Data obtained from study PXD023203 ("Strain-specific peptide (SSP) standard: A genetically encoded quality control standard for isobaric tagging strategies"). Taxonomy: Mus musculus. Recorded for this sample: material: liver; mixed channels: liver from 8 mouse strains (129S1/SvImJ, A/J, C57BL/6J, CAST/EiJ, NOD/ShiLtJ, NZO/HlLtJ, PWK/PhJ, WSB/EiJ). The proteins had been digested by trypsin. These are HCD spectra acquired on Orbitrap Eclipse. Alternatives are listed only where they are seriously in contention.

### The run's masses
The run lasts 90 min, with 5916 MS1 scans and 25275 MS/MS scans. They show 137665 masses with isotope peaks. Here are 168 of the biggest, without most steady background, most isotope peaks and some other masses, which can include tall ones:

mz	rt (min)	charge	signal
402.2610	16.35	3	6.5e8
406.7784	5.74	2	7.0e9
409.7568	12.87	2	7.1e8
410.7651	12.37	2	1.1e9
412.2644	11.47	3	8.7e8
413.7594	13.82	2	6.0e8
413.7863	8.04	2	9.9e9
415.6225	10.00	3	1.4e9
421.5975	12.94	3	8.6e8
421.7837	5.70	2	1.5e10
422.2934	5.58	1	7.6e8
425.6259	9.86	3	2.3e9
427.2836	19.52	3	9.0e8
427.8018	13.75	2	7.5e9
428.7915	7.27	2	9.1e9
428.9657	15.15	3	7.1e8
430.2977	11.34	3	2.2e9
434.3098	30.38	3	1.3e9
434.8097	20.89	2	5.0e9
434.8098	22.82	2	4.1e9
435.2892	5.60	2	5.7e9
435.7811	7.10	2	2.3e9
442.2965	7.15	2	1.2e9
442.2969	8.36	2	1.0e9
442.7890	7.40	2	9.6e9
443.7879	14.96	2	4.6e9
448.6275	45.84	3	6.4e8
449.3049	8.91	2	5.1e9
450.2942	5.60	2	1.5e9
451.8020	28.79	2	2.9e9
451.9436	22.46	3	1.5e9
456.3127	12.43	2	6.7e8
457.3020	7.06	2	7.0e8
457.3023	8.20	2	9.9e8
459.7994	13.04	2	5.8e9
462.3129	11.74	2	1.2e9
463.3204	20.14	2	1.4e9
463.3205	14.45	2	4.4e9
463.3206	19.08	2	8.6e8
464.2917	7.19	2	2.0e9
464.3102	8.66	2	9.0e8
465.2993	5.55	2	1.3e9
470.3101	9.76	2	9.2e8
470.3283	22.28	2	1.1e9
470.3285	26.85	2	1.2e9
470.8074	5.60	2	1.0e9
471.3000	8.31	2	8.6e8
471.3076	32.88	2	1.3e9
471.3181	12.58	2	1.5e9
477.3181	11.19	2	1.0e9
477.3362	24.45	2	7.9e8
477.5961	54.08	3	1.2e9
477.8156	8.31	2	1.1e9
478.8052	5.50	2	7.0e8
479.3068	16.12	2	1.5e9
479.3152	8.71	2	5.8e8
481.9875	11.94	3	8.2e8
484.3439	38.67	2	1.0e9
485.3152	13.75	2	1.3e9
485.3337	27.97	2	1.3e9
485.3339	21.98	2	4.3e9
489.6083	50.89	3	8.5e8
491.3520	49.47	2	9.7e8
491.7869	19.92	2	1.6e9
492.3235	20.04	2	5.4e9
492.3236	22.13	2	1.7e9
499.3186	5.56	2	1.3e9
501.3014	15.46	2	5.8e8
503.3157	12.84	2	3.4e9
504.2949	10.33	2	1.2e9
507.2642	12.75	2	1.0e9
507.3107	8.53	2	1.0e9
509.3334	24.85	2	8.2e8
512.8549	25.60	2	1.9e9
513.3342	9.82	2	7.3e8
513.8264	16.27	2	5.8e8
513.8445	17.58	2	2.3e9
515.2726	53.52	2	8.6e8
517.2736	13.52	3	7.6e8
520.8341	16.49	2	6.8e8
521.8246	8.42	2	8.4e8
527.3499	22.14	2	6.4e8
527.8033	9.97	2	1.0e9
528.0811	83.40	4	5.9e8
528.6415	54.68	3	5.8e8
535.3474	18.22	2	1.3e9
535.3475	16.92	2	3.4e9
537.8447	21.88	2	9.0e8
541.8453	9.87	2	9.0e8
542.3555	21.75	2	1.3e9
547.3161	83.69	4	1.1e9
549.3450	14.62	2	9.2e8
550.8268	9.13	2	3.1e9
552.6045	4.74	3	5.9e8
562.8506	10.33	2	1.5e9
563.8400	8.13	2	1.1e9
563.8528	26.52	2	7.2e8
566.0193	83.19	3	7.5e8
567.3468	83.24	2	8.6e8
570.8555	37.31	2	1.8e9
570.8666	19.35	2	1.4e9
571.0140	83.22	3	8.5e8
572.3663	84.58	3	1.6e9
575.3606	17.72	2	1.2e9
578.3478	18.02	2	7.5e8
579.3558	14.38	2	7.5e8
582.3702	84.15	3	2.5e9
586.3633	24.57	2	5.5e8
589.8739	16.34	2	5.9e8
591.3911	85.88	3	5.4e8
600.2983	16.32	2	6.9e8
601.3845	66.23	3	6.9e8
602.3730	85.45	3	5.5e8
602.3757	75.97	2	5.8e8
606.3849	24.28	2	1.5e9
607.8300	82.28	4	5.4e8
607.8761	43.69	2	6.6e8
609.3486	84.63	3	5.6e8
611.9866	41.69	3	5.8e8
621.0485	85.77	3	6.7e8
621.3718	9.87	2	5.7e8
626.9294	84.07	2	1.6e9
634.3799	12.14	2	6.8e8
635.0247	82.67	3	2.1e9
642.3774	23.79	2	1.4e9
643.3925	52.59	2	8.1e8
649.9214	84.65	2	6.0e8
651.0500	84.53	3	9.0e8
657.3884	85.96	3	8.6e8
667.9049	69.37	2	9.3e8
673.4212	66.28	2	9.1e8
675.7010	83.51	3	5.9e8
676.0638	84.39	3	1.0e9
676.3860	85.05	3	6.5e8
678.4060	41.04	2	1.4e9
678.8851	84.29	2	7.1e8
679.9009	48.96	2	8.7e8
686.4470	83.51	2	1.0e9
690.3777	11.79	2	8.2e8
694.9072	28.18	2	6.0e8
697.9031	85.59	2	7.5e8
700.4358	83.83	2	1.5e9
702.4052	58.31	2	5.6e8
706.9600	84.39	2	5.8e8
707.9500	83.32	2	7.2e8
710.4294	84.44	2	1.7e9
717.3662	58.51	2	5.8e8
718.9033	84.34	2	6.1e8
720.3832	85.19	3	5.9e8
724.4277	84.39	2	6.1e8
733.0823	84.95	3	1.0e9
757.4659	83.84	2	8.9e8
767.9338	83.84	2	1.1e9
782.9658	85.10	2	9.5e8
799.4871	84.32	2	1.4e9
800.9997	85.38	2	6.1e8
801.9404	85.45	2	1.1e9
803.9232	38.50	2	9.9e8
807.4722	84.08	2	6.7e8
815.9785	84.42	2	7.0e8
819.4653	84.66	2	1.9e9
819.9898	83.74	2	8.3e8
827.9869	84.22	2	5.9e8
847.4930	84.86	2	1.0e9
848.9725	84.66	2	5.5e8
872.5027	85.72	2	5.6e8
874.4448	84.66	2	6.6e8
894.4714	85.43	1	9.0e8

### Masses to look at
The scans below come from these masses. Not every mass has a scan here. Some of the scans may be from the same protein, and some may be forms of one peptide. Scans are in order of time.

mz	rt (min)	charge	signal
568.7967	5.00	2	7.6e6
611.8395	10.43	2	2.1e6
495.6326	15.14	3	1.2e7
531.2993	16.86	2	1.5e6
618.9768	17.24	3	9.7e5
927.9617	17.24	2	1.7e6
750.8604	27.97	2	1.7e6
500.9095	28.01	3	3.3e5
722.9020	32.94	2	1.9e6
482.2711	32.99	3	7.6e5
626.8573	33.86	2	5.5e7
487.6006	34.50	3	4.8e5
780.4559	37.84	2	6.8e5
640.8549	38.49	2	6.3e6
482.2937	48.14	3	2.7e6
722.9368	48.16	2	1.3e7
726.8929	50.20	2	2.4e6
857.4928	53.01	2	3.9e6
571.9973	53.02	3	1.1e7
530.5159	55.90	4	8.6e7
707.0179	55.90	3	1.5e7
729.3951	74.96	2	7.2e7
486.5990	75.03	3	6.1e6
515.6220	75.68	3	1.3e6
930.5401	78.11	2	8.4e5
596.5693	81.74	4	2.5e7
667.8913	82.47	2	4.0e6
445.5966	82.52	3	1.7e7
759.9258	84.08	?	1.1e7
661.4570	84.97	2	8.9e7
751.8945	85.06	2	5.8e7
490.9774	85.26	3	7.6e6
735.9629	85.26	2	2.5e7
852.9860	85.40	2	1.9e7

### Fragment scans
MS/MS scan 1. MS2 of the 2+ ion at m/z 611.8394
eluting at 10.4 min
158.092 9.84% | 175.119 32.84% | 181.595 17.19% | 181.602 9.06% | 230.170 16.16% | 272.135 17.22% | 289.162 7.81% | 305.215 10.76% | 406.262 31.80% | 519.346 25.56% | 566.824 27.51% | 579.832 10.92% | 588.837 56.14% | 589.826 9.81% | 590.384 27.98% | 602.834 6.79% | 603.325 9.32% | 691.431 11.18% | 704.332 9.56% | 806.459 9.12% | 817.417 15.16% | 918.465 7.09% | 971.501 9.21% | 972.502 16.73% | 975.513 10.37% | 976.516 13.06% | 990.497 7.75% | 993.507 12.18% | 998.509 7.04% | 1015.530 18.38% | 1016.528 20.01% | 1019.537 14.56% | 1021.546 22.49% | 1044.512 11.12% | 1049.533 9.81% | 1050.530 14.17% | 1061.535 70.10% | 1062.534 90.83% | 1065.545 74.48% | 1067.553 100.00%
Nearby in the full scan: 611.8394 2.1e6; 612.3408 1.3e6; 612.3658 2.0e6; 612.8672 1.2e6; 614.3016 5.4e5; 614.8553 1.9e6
Possible identities:
#1 [TMTpro]-TIATS[Formyl]QNR [0.85]
#2 [TMTpro]-TIAT[Formyl]SQNR [0.05]
Protein: Prohibitin-2 (Phb2, O35129)
Peak labels (first sequence): 175.119 is y1; 289.162 is y2; 704.332 is y6; 817.417 is y7; 406.262 is b1; 519.346 is b2; 590.384 is b3; 691.431 is b4; 806.459 is b5; 158.092 is y1-NH3; 272.135 is y2-NH3; 602.834 is precursor-H2O++; 603.325 is precursor-NH3++; 305.215 is tag ion

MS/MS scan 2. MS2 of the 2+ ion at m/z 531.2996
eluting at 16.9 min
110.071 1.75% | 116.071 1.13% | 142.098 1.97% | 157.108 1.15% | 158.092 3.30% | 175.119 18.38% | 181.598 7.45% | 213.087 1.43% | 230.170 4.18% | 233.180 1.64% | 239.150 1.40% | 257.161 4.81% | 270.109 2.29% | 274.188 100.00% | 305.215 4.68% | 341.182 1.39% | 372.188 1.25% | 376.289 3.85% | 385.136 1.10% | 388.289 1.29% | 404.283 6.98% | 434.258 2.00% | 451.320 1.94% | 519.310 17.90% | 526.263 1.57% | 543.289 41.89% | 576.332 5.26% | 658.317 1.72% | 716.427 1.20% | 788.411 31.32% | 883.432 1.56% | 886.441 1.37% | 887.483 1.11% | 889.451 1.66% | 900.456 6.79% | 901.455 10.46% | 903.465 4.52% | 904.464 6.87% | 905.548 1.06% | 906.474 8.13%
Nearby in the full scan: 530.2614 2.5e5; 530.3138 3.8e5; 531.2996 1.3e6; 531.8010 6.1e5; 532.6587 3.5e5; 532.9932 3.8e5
Possible identities:
#1 [TMTpro]-VDGPDVR [0.85]
Protein: a variant or close relative of Protein transport protein Sec31A (Sec31a, Q3UPL0)
Peak labels: 175.119 is y1; 274.188 is y2; 543.289 is y5; 658.317 is y6; 404.283 is b1; 519.310 is b2; 576.332 is b3; 788.411 is b5; 887.483 is b6; 157.108 is y1-H2O; 158.092 is y1-NH3; 257.161 is y2-NH3; 372.188 is y3-NH3; 526.263 is y5-NH3; 376.289 is a1; 213.087 is internal PD; 270.109 is internal DGP; 385.136 is internal DGPD; 305.215 is tag ion

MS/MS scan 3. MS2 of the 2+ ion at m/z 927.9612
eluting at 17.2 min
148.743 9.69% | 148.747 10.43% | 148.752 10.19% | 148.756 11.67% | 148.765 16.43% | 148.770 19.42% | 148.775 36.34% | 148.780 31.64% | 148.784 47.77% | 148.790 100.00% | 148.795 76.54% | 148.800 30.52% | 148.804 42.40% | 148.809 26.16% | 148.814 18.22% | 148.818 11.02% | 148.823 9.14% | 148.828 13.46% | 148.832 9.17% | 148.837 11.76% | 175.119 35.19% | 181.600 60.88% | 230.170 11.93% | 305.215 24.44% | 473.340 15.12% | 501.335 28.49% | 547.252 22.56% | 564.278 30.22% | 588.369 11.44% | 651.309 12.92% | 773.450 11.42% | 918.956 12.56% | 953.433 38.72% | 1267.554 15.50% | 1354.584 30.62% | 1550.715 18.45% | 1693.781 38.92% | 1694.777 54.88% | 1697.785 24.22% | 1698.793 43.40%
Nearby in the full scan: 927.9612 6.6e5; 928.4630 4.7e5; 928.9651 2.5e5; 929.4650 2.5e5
Possible identities:
#1 [TMTpro]-PVSGQESSQSPYER [0.99]
Protein: Protein transport protein Sec31A (Sec31a, Q3UPL0)
Peak labels: 175.119 is y1; 564.278 is y4; 651.309 is y5; 953.433 is y8; 1267.554 is y11; 1354.584 is y12; 501.335 is b2; 588.369 is b3; 773.450 is b5; 547.252 is y4-NH3; 473.340 is a2; 918.956 is precursor-H2O++; 305.215 is tag ion

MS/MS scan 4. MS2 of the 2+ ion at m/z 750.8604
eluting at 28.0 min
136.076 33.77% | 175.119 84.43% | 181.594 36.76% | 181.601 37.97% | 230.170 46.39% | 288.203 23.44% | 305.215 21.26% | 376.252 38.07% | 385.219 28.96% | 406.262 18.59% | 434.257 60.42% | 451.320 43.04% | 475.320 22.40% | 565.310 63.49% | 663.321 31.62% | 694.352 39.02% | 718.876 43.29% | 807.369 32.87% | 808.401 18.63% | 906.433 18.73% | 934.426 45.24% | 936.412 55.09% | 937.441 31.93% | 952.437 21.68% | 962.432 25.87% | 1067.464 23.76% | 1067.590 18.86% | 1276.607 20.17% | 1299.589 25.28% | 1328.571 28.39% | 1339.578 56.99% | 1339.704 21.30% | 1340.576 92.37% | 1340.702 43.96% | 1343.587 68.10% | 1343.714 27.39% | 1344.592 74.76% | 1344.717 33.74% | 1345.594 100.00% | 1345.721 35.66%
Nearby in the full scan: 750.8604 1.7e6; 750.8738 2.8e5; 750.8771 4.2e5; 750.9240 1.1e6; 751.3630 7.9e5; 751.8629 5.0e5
Possible identities:
#1 [TMTpro]-EDT[Formyl]EEYNLR [0.90]
Protein: Heterogeneous nuclear ribonucleoprotein A3 (Hnrnpa3, Q8BG05)
Peak labels: 175.119 is y1; 288.203 is y2; 565.310 is y4; 694.352 is y5; 952.437 is y7; 1067.464 is y8; 434.257 is b1; 807.369 is b4; 936.412 is b5; 385.219 is y3-NH3; 934.426 is y7-H2O; 406.262 is a1; 136.076 is immonium Y; 305.215 is tag ion

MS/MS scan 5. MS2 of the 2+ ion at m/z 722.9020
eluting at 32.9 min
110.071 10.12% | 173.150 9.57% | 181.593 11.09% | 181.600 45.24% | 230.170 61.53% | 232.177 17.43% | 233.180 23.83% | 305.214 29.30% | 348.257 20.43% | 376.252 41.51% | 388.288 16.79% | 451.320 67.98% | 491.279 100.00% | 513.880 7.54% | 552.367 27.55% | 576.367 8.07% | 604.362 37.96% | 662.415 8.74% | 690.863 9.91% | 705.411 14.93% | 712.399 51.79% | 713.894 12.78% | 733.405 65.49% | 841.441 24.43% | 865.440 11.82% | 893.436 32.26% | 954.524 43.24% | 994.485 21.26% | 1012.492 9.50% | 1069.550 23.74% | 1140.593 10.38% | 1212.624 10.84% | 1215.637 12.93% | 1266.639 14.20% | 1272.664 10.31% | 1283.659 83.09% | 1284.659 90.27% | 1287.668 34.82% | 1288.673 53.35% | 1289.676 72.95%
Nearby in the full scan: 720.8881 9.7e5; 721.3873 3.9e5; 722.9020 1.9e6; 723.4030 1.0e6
Possible identities:
#1 [TMTpro]-ADLEC[Carbamidomethyl]TK[TMTpro] [0.99]
Protein: Complement C3 (C3, P01027)
Peak labels: 451.320 is y1; 552.367 is y2; 712.399 is y3; 841.441 is y4; 954.524 is y5; 1069.550 is y6; 376.252 is b1; 491.279 is b2; 604.362 is b3; 733.405 is b4; 893.436 is b5; 994.485 is b6; 348.257 is a1; 576.367 is a3; 705.411 is a4; 865.440 is a5; 713.894 is precursor-H2O++; 305.214 is tag ion

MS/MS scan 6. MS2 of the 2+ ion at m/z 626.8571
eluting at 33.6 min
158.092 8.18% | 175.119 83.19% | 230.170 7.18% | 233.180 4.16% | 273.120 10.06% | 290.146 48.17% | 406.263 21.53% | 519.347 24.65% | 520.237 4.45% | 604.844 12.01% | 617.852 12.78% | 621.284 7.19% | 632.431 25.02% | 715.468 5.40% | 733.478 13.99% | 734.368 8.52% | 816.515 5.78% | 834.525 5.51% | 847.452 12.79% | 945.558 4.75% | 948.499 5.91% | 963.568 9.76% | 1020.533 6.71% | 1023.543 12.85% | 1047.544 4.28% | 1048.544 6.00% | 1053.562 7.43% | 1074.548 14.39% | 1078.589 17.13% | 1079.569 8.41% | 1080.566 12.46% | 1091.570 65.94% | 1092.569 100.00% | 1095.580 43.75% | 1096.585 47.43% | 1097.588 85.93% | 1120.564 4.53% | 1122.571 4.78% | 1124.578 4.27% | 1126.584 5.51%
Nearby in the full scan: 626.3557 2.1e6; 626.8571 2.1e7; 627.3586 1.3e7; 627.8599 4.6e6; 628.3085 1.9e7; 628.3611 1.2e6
Possible identities:
#1 [TMTpro]-TILTTEDR [0.99]
Protein: Flavin-containing monooxygenase 5 (Fmo5, P97872)
Peak labels: 175.119 is y1; 290.146 is y2; 520.237 is y4; 621.284 is y5; 734.368 is y6; 847.452 is y7; 406.263 is b1; 519.347 is b2; 632.431 is b3; 733.478 is b4; 834.525 is b5; 963.568 is b6; 1078.589 is b7; 158.092 is y1-NH3; 273.120 is y2-NH3; 715.468 is b4-H2O; 816.515 is b5-H2O; 945.558 is b6-H2O; 617.852 is precursor-H2O++

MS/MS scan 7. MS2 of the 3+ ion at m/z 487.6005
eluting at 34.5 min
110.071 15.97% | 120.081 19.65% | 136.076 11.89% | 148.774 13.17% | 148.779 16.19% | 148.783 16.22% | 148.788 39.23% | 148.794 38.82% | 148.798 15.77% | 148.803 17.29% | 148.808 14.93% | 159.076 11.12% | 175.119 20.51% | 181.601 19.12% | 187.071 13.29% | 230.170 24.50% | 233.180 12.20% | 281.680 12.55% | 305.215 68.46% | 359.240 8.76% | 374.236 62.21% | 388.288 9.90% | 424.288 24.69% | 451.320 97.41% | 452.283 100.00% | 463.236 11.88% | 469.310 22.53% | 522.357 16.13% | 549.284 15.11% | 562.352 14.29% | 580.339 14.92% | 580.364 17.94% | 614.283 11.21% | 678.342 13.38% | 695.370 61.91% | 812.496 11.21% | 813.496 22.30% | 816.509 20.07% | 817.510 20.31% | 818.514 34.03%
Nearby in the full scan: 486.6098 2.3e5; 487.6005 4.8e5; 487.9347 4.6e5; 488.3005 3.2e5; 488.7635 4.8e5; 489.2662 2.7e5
Possible identities:
#1 [TMTpro]-FQDADEK[TMTpro] [0.99]
Protein: Endothelin-converting enzyme 1 (Ece1, Q4PZA2)
Peak labels: 451.320 is y1; 580.364 is y2; 452.283 is b1; 580.339 is b2; 695.370 is b3; 562.352 is y2-H2O; 281.680 is y2-H2O++; 678.342 is b3-NH3; 424.288 is a1; 120.081 is immonium F; 305.215 is tag ion

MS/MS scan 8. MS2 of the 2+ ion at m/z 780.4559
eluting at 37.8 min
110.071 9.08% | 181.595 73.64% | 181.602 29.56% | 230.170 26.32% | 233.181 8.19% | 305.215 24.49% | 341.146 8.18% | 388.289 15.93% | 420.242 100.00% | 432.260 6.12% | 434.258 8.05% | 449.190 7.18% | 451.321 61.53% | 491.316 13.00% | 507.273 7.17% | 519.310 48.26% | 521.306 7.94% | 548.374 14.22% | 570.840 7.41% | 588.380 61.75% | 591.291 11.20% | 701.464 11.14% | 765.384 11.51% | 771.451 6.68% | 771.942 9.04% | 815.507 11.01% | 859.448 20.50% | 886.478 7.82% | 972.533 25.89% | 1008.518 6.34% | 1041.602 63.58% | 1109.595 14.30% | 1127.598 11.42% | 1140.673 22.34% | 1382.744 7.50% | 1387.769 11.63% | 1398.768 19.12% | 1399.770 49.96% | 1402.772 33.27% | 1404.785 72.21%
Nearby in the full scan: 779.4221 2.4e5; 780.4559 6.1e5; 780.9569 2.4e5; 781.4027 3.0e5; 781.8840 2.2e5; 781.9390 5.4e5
Possible identities:
#1 [TMTpro]-DVPENLHK[TMTpro] [0.99]
Protein: Endoribonuclease LACTB2 (Lactb2, Q99KR3)
Peak labels: 451.321 is y1; 588.380 is y2; 701.464 is y3; 815.507 is y4; 1041.602 is y6; 521.306 is y6++; 1140.673 is y7; 570.840 is y7++; 420.242 is b1; 519.310 is b2; 859.448 is b5; 972.533 is b6; 1109.595 is b7; 491.316 is a2; 771.451 is precursor-H2O++; 771.942 is precursor-NH3++; 341.146 is internal PEN; 591.291 is internal PENLH; 110.071 is immonium H; 305.215 is tag ion

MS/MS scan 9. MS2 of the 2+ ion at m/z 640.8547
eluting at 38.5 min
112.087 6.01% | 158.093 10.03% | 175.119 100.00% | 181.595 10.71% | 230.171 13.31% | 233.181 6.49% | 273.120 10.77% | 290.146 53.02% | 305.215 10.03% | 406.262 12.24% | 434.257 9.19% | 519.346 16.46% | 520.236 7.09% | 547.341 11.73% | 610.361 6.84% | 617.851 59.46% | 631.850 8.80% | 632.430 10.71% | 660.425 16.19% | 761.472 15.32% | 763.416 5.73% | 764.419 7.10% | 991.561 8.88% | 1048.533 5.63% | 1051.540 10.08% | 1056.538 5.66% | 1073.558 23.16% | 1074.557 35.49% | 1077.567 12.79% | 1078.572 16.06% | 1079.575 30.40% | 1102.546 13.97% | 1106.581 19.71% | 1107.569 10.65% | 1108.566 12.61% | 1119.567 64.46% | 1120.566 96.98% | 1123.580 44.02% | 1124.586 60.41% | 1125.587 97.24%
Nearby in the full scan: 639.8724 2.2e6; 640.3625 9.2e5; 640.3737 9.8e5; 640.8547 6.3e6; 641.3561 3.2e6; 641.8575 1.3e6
Relative to scan 6, the neutral mass is about 28.00 Da heavier. The peaks in common include scan 6's b1, b2, b3, y1, y2 and y4. Moved by the same mass: scan 6's b4 to 761.472, b6 to 991.561, b7 to 1106.581.
Possible identities:
#1 [TMTpro]-TILT[Formyl]TEDR [0.60]
#2 [TMTpro]-T[Formyl]ILTTEDR [0.25]
Protein: Flavin-containing monooxygenase 5 (Fmo5, P97872)
Peak labels (first sequence): 175.119 is y1; 290.146 is y2; 520.236 is y4; 406.262 is b1; 519.346 is b2; 632.430 is b3; 761.472 is b4; 991.561 is b6; 1106.581 is b7; 158.093 is y1-NH3; 273.120 is y2-NH3; 631.850 is precursor-H2O++; 112.087 is immonium R-NH3; 305.215 is tag ion; 1107.569 is b7 13C; 1108.566 is b7 13C2

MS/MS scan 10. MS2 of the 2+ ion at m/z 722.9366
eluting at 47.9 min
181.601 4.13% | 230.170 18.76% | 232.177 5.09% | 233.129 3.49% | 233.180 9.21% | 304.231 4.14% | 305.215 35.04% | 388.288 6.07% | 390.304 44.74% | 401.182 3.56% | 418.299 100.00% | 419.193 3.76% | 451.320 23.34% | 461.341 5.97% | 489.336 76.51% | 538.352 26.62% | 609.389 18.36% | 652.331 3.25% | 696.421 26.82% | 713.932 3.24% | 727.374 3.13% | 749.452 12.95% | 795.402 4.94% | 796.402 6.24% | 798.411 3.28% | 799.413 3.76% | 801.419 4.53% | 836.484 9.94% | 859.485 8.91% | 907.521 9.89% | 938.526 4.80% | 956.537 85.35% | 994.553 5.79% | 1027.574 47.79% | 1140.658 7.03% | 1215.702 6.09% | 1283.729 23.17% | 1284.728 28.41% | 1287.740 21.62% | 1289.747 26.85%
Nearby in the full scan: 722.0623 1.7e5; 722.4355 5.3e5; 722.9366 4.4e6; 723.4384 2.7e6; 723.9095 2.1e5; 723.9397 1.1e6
Possible identities:
#1 [TMTpro]-IAPYSASK[TMTpro] [0.99]
Protein: 11-beta-hydroxysteroid dehydrogenase 1 (Hsd11b1, P50172)
Peak labels: 451.320 is y1; 538.352 is y2; 609.389 is y3; 696.421 is y4; 859.485 is y5; 956.537 is y6; 1027.574 is y7; 418.299 is b1; 489.336 is b2; 749.452 is b4; 836.484 is b5; 907.521 is b6; 994.553 is b7; 938.526 is y6-H2O; 390.304 is a1; 461.341 is a2; 713.932 is precursor-H2O++; 419.193 is internal APYS; 305.215 is tag ion

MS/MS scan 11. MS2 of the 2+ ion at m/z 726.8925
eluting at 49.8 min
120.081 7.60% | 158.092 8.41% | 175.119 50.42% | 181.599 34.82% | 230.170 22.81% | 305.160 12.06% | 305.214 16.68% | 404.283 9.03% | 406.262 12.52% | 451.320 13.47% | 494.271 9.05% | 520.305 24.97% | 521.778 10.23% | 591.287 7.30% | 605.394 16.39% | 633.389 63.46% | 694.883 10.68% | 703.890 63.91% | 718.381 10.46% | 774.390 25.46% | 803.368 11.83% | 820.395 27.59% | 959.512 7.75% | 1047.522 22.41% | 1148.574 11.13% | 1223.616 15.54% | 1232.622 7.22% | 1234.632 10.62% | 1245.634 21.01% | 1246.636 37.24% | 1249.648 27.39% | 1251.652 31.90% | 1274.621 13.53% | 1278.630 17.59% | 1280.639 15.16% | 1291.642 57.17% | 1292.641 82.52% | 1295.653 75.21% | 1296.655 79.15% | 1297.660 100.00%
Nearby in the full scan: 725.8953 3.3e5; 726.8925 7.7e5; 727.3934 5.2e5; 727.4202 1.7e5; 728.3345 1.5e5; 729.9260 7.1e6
Possible identities:
#1 [TMTpro]-TNLPS[Formyl]NTAFR [0.85]
Protein: Aldehyde oxidase 3 (Aox3, G3X982) (or a close relative)
Peak labels: 175.119 is y1; 494.271 is y4; 820.395 is y7; 1047.522 is y9; 406.262 is b1; 520.305 is b2; 633.389 is b3; 959.512 is b6; 158.092 is y1-NH3; 305.160 is y2-NH3; 591.287 is y5-NH3; 803.368 is y7-NH3; 605.394 is a3; 718.381 is precursor-NH3++; 120.081 is immonium F; 305.214 is tag ion

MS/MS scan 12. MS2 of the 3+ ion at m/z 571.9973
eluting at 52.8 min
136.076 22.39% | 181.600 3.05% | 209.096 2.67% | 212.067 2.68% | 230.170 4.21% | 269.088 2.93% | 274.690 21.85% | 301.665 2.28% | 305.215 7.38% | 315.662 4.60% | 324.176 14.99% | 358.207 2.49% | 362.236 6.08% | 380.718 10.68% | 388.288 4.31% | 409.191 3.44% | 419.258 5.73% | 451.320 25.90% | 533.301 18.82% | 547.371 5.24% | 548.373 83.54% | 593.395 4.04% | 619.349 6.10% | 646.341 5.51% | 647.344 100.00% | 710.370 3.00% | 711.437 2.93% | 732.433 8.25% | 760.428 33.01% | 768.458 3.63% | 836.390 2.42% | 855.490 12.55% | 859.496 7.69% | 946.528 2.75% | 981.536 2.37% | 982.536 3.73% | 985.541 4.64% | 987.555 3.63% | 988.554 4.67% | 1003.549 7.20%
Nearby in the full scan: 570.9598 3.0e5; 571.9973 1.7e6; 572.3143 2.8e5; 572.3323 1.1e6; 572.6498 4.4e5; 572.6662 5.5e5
Possible identities:
#1 [TMTpro]-GGNNLVSGYPK[TMTpro] [0.99]
Protein: Hemopexin (Hpx, Q91X72)
Peak labels: 451.320 is y1; 548.373 is y2; 274.690 is y2++; 711.437 is y3; 768.458 is y4; 855.490 is y5; 362.236 is b1; 419.258 is b2; 533.301 is b3; 647.344 is b4; 760.428 is b5; 859.496 is b6; 946.528 is b7; 1003.549 is b8; 985.541 is b8-H2O; 619.349 is a4; 732.433 is a5; 136.076 is immonium Y; 305.215 is tag ion

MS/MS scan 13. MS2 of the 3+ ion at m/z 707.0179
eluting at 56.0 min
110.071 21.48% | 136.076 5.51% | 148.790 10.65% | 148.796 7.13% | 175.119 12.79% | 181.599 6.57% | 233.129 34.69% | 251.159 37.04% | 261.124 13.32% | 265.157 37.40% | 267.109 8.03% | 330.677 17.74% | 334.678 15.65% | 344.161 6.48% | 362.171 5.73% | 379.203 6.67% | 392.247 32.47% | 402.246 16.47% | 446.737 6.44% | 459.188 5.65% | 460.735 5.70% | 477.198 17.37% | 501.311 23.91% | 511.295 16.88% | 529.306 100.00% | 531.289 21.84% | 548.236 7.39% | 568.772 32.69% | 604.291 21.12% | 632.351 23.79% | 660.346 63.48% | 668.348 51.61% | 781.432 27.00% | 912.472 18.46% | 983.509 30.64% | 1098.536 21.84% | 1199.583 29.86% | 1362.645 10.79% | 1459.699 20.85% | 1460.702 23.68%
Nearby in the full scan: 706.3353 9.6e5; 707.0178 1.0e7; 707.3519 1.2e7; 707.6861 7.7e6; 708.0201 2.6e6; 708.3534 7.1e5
Possible identities:
#1 [TMTpro]-SHMPYTDAMIHEVQR [0.99]
Protein: Cytochrome P450 2C29 (Cyp2c29, Q64458) (or a close relative)
Peak labels: 175.119 is y1; 402.246 is y3; 531.289 is y4; 668.348 is y5; 334.678 is y5++; 781.432 is y6; 912.472 is y7; 983.509 is y8; 1098.536 is y9; 1199.583 is y10; 1362.645 is y11; 1459.699 is y12; 392.247 is b1; 529.306 is b2; 265.157 is b2++; 660.346 is b3; 330.677 is b3++; 379.203 is b4++; 460.735 is b5++; 568.772 is b7++; 604.291 is b8++; 511.295 is b2-H2O; 501.311 is a2; 632.351 is a3; 233.129 is internal PY-CO; 261.124 is internal PY; 267.109 is internal HE; 344.161 is internal PYT-H2O; 362.171 is internal PYT; 477.198 is internal PYTD; 548.236 is internal PYTDA; 110.071 is immonium H; 136.076 is immonium Y; 1460.702 is y12 13C

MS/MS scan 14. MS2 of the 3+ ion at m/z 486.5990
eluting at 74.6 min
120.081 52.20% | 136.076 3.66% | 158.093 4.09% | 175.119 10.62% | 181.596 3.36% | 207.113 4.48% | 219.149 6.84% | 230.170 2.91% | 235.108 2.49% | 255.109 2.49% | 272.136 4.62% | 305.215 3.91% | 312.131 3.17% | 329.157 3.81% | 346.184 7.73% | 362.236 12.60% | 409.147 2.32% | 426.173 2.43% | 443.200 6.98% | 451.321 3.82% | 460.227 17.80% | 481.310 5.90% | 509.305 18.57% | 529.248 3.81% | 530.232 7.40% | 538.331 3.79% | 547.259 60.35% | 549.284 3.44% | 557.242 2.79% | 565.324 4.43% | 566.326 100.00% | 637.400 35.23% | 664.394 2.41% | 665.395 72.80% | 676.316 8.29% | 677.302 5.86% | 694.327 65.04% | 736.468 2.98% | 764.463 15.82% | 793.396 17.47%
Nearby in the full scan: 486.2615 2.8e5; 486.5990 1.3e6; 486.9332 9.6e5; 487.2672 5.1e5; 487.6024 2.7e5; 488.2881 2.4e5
Possible identities:
#1 [TMTpro]-GFGVVFSNGNR [0.99]
Protein: Cytochrome P450 2C29 (Cyp2c29, Q64458)
Peak labels: 175.119 is y1; 346.184 is y3; 460.227 is y4; 547.259 is y5; 694.327 is y6; 793.396 is y7; 362.236 is b1; 509.305 is b2; 566.326 is b3; 665.395 is b4; 764.463 is b5; 158.093 is y1-NH3; 272.136 is y2-NH3; 329.157 is y3-NH3; 443.200 is y4-NH3; 529.248 is y5-H2O; 530.232 is y5-NH3; 676.316 is y6-H2O; 677.302 is y6-NH3; 481.310 is a2; 538.331 is a3; 637.400 is a4; 736.468 is a5; 207.113 is internal FS-CO; 235.108 is internal FS; 120.081 is immonium F; 305.215 is tag ion

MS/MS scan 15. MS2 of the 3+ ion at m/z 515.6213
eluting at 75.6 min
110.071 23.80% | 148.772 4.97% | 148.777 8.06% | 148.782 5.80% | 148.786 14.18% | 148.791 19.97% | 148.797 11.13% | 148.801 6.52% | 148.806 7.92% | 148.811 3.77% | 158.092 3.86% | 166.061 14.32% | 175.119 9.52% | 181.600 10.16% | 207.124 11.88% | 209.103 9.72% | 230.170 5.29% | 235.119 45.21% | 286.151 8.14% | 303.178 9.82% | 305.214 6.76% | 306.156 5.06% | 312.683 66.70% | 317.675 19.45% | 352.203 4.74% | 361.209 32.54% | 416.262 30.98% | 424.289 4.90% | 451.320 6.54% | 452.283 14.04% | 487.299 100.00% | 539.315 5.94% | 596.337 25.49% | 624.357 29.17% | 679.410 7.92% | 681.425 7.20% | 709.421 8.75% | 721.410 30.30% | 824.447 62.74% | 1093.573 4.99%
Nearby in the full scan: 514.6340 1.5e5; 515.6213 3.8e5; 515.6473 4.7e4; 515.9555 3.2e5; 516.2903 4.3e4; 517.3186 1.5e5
Possible identities:
#1 [TMTpro]-FSGLDPHALAGR [0.99]
Protein: Cysteine sulfinic acid decarboxylase (Csad, Q9DBE0)
Peak labels: 175.119 is y1; 303.178 is y3; 416.262 is y4; 487.299 is y5; 624.357 is y6; 312.683 is y6++; 721.410 is y7; 361.209 is y7++; 1093.573 is y11; 452.283 is b1; 539.315 is b2; 596.337 is b3; 709.421 is b4; 824.447 is b5; 158.092 is y1-NH3; 286.151 is y3-NH3; 424.289 is a1; 681.425 is a4; 207.124 is internal PH-CO; 209.103 is internal HA; 235.119 is internal PH; 306.156 is internal PHA; 110.071 is immonium H; 305.214 is tag ion

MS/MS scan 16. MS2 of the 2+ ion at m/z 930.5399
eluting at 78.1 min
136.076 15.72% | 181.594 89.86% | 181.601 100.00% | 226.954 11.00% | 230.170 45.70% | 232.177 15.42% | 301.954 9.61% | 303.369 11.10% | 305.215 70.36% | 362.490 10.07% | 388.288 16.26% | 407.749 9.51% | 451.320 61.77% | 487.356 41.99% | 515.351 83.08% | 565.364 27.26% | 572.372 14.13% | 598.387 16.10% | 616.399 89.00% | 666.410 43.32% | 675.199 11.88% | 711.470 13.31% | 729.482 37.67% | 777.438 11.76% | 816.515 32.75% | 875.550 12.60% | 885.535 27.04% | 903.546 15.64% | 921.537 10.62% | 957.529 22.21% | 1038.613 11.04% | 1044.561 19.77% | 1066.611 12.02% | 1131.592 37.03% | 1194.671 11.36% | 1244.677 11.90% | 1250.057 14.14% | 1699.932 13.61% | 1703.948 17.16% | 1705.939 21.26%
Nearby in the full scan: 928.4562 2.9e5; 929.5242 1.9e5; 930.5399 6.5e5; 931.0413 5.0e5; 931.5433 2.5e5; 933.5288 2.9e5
Possible identities:
#1 [TMTpro]-PLTLSSYQTNK[TMTpro] [0.99]
Protein: Cystatin-B (Cstb, Q62426)
Peak labels: 451.320 is y1; 565.364 is y2; 666.410 is y3; 957.529 is y5; 1044.561 is y6; 1131.592 is y7; 1244.677 is y8; 515.351 is b2; 616.399 is b3; 729.482 is b4; 816.515 is b5; 903.546 is b6; 1066.611 is b7; 1194.671 is b8; 777.438 is y4-NH3; 598.387 is b3-H2O; 711.470 is b4-H2O; 885.535 is b6-H2O; 487.356 is a2; 875.550 is a6; 1038.613 is a7; 921.537 is precursor-H2O++; 136.076 is immonium Y; 305.215 is tag ion

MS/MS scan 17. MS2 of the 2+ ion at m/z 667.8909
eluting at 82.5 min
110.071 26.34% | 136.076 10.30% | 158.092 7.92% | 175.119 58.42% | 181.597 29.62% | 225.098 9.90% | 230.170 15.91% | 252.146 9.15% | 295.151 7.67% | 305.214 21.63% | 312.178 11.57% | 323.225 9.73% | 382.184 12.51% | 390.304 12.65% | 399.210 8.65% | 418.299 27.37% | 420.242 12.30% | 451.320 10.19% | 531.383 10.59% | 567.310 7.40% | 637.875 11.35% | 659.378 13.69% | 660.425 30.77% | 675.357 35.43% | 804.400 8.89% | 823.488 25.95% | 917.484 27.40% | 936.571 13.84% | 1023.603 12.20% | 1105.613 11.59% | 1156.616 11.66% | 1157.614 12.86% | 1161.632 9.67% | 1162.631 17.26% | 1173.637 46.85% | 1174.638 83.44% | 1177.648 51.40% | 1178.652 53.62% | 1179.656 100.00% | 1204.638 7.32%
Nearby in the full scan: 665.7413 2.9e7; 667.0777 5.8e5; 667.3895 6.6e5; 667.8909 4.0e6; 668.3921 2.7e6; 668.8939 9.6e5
Possible identities:
#1 [TMTpro]-ILEYISHR [0.99]
Protein: Endoribonuclease LACTB2 (Lactb2, Q99KR3)
Peak labels: 175.119 is y1; 312.178 is y2; 399.210 is y3; 675.357 is y5; 804.400 is y6; 917.484 is y7; 418.299 is b1; 531.383 is b2; 660.425 is b3; 823.488 is b4; 936.571 is b5; 1023.603 is b6; 158.092 is y1-NH3; 295.151 is y2-NH3; 382.184 is y3-NH3; 390.304 is a1; 659.378 is precursor-NH3++; 225.098 is internal SH; 110.071 is immonium H; 136.076 is immonium Y; 305.214 is tag ion

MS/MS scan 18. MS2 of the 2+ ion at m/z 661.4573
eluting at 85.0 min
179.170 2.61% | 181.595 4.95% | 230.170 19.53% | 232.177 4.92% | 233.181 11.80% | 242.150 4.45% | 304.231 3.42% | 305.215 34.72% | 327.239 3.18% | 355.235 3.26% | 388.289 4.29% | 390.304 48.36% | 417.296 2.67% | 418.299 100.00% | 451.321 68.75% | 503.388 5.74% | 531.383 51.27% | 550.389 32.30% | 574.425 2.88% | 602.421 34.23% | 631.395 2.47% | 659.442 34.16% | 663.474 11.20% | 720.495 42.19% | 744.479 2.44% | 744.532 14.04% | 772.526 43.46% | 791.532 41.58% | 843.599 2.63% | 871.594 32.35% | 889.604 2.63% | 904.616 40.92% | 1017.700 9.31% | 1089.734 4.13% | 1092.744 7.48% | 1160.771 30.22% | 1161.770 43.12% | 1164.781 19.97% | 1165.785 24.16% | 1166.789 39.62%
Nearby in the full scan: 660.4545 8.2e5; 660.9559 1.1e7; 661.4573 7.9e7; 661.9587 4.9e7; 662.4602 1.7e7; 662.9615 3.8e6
Possible identities:
#1 [TMTpro]-IIAGLVK[TMTpro] [0.99]
Protein: Flavin-containing monooxygenase 5 (Fmo5, P97872)
Peak labels: 451.321 is y1; 550.389 is y2; 663.474 is y3; 720.495 is y4; 791.532 is y5; 904.616 is y6; 418.299 is b1; 531.383 is b2; 602.421 is b3; 659.442 is b4; 772.526 is b5; 871.594 is b6; 390.304 is a1; 503.388 is a2; 574.425 is a3; 744.532 is a5; 843.599 is a6; 242.150 is internal IAG; 355.235 is internal IAGL; 305.215 is tag ion

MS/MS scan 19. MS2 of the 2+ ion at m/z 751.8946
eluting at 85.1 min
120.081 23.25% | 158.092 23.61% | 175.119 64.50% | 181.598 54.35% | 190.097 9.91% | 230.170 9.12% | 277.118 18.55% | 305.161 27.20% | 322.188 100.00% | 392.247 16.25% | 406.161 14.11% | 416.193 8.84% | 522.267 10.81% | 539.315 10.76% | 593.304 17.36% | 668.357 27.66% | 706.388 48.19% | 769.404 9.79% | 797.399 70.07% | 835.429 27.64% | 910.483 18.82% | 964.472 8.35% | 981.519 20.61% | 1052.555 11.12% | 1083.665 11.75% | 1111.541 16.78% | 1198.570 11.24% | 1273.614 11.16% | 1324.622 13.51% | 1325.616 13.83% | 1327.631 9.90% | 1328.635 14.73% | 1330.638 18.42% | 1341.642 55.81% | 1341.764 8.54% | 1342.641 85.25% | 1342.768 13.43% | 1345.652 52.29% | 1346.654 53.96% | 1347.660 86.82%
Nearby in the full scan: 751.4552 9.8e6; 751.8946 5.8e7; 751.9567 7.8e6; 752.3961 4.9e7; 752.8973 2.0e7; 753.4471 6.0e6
Possible identities:
#1 [TMTpro]-SFEEIAAEFR [0.99]
Protein: Solute carrier family 2, facilitated glucose transporter member 2 (Slc2a2, P14246)
Peak labels: 175.119 is y1; 322.188 is y2; 522.267 is y4; 593.304 is y5; 706.388 is y6; 835.429 is y7; 964.472 is y8; 1111.541 is y9; 392.247 is b1; 539.315 is b2; 668.357 is b3; 797.399 is b4; 910.483 is b5; 981.519 is b6; 1052.555 is b7; 158.092 is y1-NH3; 305.161 is y2-NH3; 769.404 is a4; 277.118 is internal FE; 406.161 is internal FEE; 120.081 is immonium F

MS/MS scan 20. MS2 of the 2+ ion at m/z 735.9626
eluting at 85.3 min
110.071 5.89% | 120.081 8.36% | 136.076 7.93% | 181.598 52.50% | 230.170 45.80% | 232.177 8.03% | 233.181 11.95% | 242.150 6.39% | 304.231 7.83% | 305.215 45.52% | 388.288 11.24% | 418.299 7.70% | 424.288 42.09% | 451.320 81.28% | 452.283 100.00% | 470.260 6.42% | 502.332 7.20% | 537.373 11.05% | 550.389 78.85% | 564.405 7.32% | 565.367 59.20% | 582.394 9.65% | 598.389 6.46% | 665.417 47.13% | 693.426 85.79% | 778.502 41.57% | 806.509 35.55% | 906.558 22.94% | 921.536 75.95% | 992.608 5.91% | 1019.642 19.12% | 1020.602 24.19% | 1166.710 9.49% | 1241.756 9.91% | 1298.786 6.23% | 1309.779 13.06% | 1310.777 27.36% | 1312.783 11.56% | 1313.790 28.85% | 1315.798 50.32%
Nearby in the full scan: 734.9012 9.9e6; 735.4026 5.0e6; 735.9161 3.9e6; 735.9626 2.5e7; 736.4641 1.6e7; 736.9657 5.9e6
Possible identities:
#1 [TMTpro]-FLQIDVK[TMTpro] [0.98]
Protein: Cytochrome P450 2C29 (Cyp2c29, Q64458) (or a close relative)
Peak labels: 451.320 is y1; 550.389 is y2; 665.417 is y3; 778.502 is y4; 906.558 is y5; 1019.642 is y6; 452.283 is b1; 565.367 is b2; 693.426 is b3; 806.509 is b4; 921.536 is b5; 1020.602 is b6; 424.288 is a1; 537.373 is a2; 992.608 is a6; 242.150 is internal LQ; 470.260 is internal LQID; 120.081 is immonium F; 305.215 is tag ion

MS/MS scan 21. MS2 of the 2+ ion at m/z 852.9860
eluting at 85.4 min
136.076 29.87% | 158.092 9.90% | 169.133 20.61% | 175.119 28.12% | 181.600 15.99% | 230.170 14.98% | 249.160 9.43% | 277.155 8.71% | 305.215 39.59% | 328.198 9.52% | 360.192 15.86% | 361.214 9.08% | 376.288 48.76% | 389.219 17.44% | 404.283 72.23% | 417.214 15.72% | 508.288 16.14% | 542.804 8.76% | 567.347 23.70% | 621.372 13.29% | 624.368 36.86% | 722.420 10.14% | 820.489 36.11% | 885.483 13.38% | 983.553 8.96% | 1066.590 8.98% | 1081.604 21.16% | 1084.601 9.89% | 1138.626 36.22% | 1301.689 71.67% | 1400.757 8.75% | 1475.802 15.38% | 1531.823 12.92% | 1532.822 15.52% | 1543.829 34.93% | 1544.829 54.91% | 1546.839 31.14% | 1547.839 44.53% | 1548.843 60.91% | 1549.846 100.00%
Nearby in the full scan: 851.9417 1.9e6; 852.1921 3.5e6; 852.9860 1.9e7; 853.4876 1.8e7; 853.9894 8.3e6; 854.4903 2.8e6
Possible identities:
#1 [TMTpro]-VYGPVYTLYLGR [0.99]
Protein: Cytochrome P450 2C50 (Cyp2c50, Q91X77) (or a close relative)
Peak labels: 175.119 is y1; 508.288 is y4; 621.372 is y5; 722.420 is y6; 885.483 is y7; 1081.604 is y9; 1138.626 is y10; 1301.689 is y11; 404.283 is b1; 567.347 is b2; 624.368 is b3; 820.489 is b5; 983.553 is b6; 1084.601 is b7; 158.092 is y1-NH3; 328.198 is y3-NH3; 1066.590 is b7-H2O; 376.288 is a1; 249.160 is internal LY-CO; 277.155 is internal LY; 360.192 is internal PVY; 417.214 is internal YGPV; 136.076 is immonium Y; 305.215 is tag ion

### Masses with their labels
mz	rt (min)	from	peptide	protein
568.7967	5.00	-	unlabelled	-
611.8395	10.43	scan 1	[TMTpro]-TIATS[Formyl]QNR (site uncertain)	Phb2
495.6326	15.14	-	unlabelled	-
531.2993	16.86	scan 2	[TMTpro]-VDGPDVR	a variant or close relative of Sec31a
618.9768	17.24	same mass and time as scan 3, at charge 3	[TMTpro]-PVSGQESSQSPYER	Sec31a
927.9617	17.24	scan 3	[TMTpro]-PVSGQESSQSPYER	Sec31a
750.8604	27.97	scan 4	[TMTpro]-EDT[Formyl]EEYNLR	Hnrnpa3
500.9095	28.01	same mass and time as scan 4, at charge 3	[TMTpro]-EDT[Formyl]EEYNLR	Hnrnpa3
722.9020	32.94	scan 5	[TMTpro]-ADLEC[Carbamidomethyl]TK[TMTpro]	C3
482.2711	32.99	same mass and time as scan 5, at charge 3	[TMTpro]-ADLEC[Carbamidomethyl]TK[TMTpro]	C3
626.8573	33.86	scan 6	[TMTpro]-TILTTEDR	Fmo5
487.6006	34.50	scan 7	[TMTpro]-FQDADEK[TMTpro]	Ece1
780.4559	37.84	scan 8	[TMTpro]-DVPENLHK[TMTpro]	Lactb2
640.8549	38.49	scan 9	[TMTpro]-TILT[Formyl]TEDR (site uncertain)	Fmo5
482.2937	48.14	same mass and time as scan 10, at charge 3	[TMTpro]-IAPYSASK[TMTpro]	Hsd11b1
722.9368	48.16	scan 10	[TMTpro]-IAPYSASK[TMTpro]	Hsd11b1
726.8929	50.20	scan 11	[TMTpro]-TNLPS[Formyl]NTAFR	Aox3 (or a close relative)
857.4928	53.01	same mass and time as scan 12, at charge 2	[TMTpro]-GGNNLVSGYPK[TMTpro]	Hpx
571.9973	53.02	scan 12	[TMTpro]-GGNNLVSGYPK[TMTpro]	Hpx
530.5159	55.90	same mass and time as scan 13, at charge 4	[TMTpro]-SHMPYTDAMIHEVQR	Cyp2c29 (or a close relative)
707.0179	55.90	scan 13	[TMTpro]-SHMPYTDAMIHEVQR	Cyp2c29 (or a close relative)
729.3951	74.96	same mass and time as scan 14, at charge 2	[TMTpro]-GFGVVFSNGNR	Cyp2c29
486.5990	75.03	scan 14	[TMTpro]-GFGVVFSNGNR	Cyp2c29
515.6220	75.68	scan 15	[TMTpro]-FSGLDPHALAGR	Csad
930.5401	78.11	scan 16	[TMTpro]-PLTLSSYQTNK[TMTpro]	Cstb
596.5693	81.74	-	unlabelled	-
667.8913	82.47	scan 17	[TMTpro]-ILEYISHR	Lactb2
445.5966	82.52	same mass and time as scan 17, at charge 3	[TMTpro]-ILEYISHR	Lactb2
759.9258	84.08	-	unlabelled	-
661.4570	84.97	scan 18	[TMTpro]-IIAGLVK[TMTpro]	Fmo5
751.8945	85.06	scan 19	[TMTpro]-SFEEIAAEFR	Slc2a2
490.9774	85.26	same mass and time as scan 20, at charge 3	[TMTpro]-FLQIDVK[TMTpro]	Cyp2c29 (or a close relative)
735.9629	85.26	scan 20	[TMTpro]-FLQIDVK[TMTpro]	Cyp2c29 (or a close relative)
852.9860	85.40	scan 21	[TMTpro]-VYGPVYTLYLGR	Cyp2c50 (or a close relative)

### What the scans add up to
- Scans 2 and 3: 2 peptides of Protein transport protein Sec31A (Sec31a, Q3UPL0) or of its close relatives.
- Scans 6, 9 and 18: 2 peptides of Flavin-containing monooxygenase 5 (Fmo5, P97872). These scans cover residues 293-299 and 487-494 of its 533 residues.
- Scans 8 and 17: 2 peptides of Endoribonuclease LACTB2 (Lactb2, Q99KR3). These scans cover residues 210-217 and 248-255 of its 288 residues.
- Scans 13, 14 and 20: 3 peptides of Cytochrome P450 2C29 (Cyp2c29, Q64458). These scans cover residues 42-48, 109-119 and 343-357 of its 490 residues. 2 of the peptides could also come from a close relative.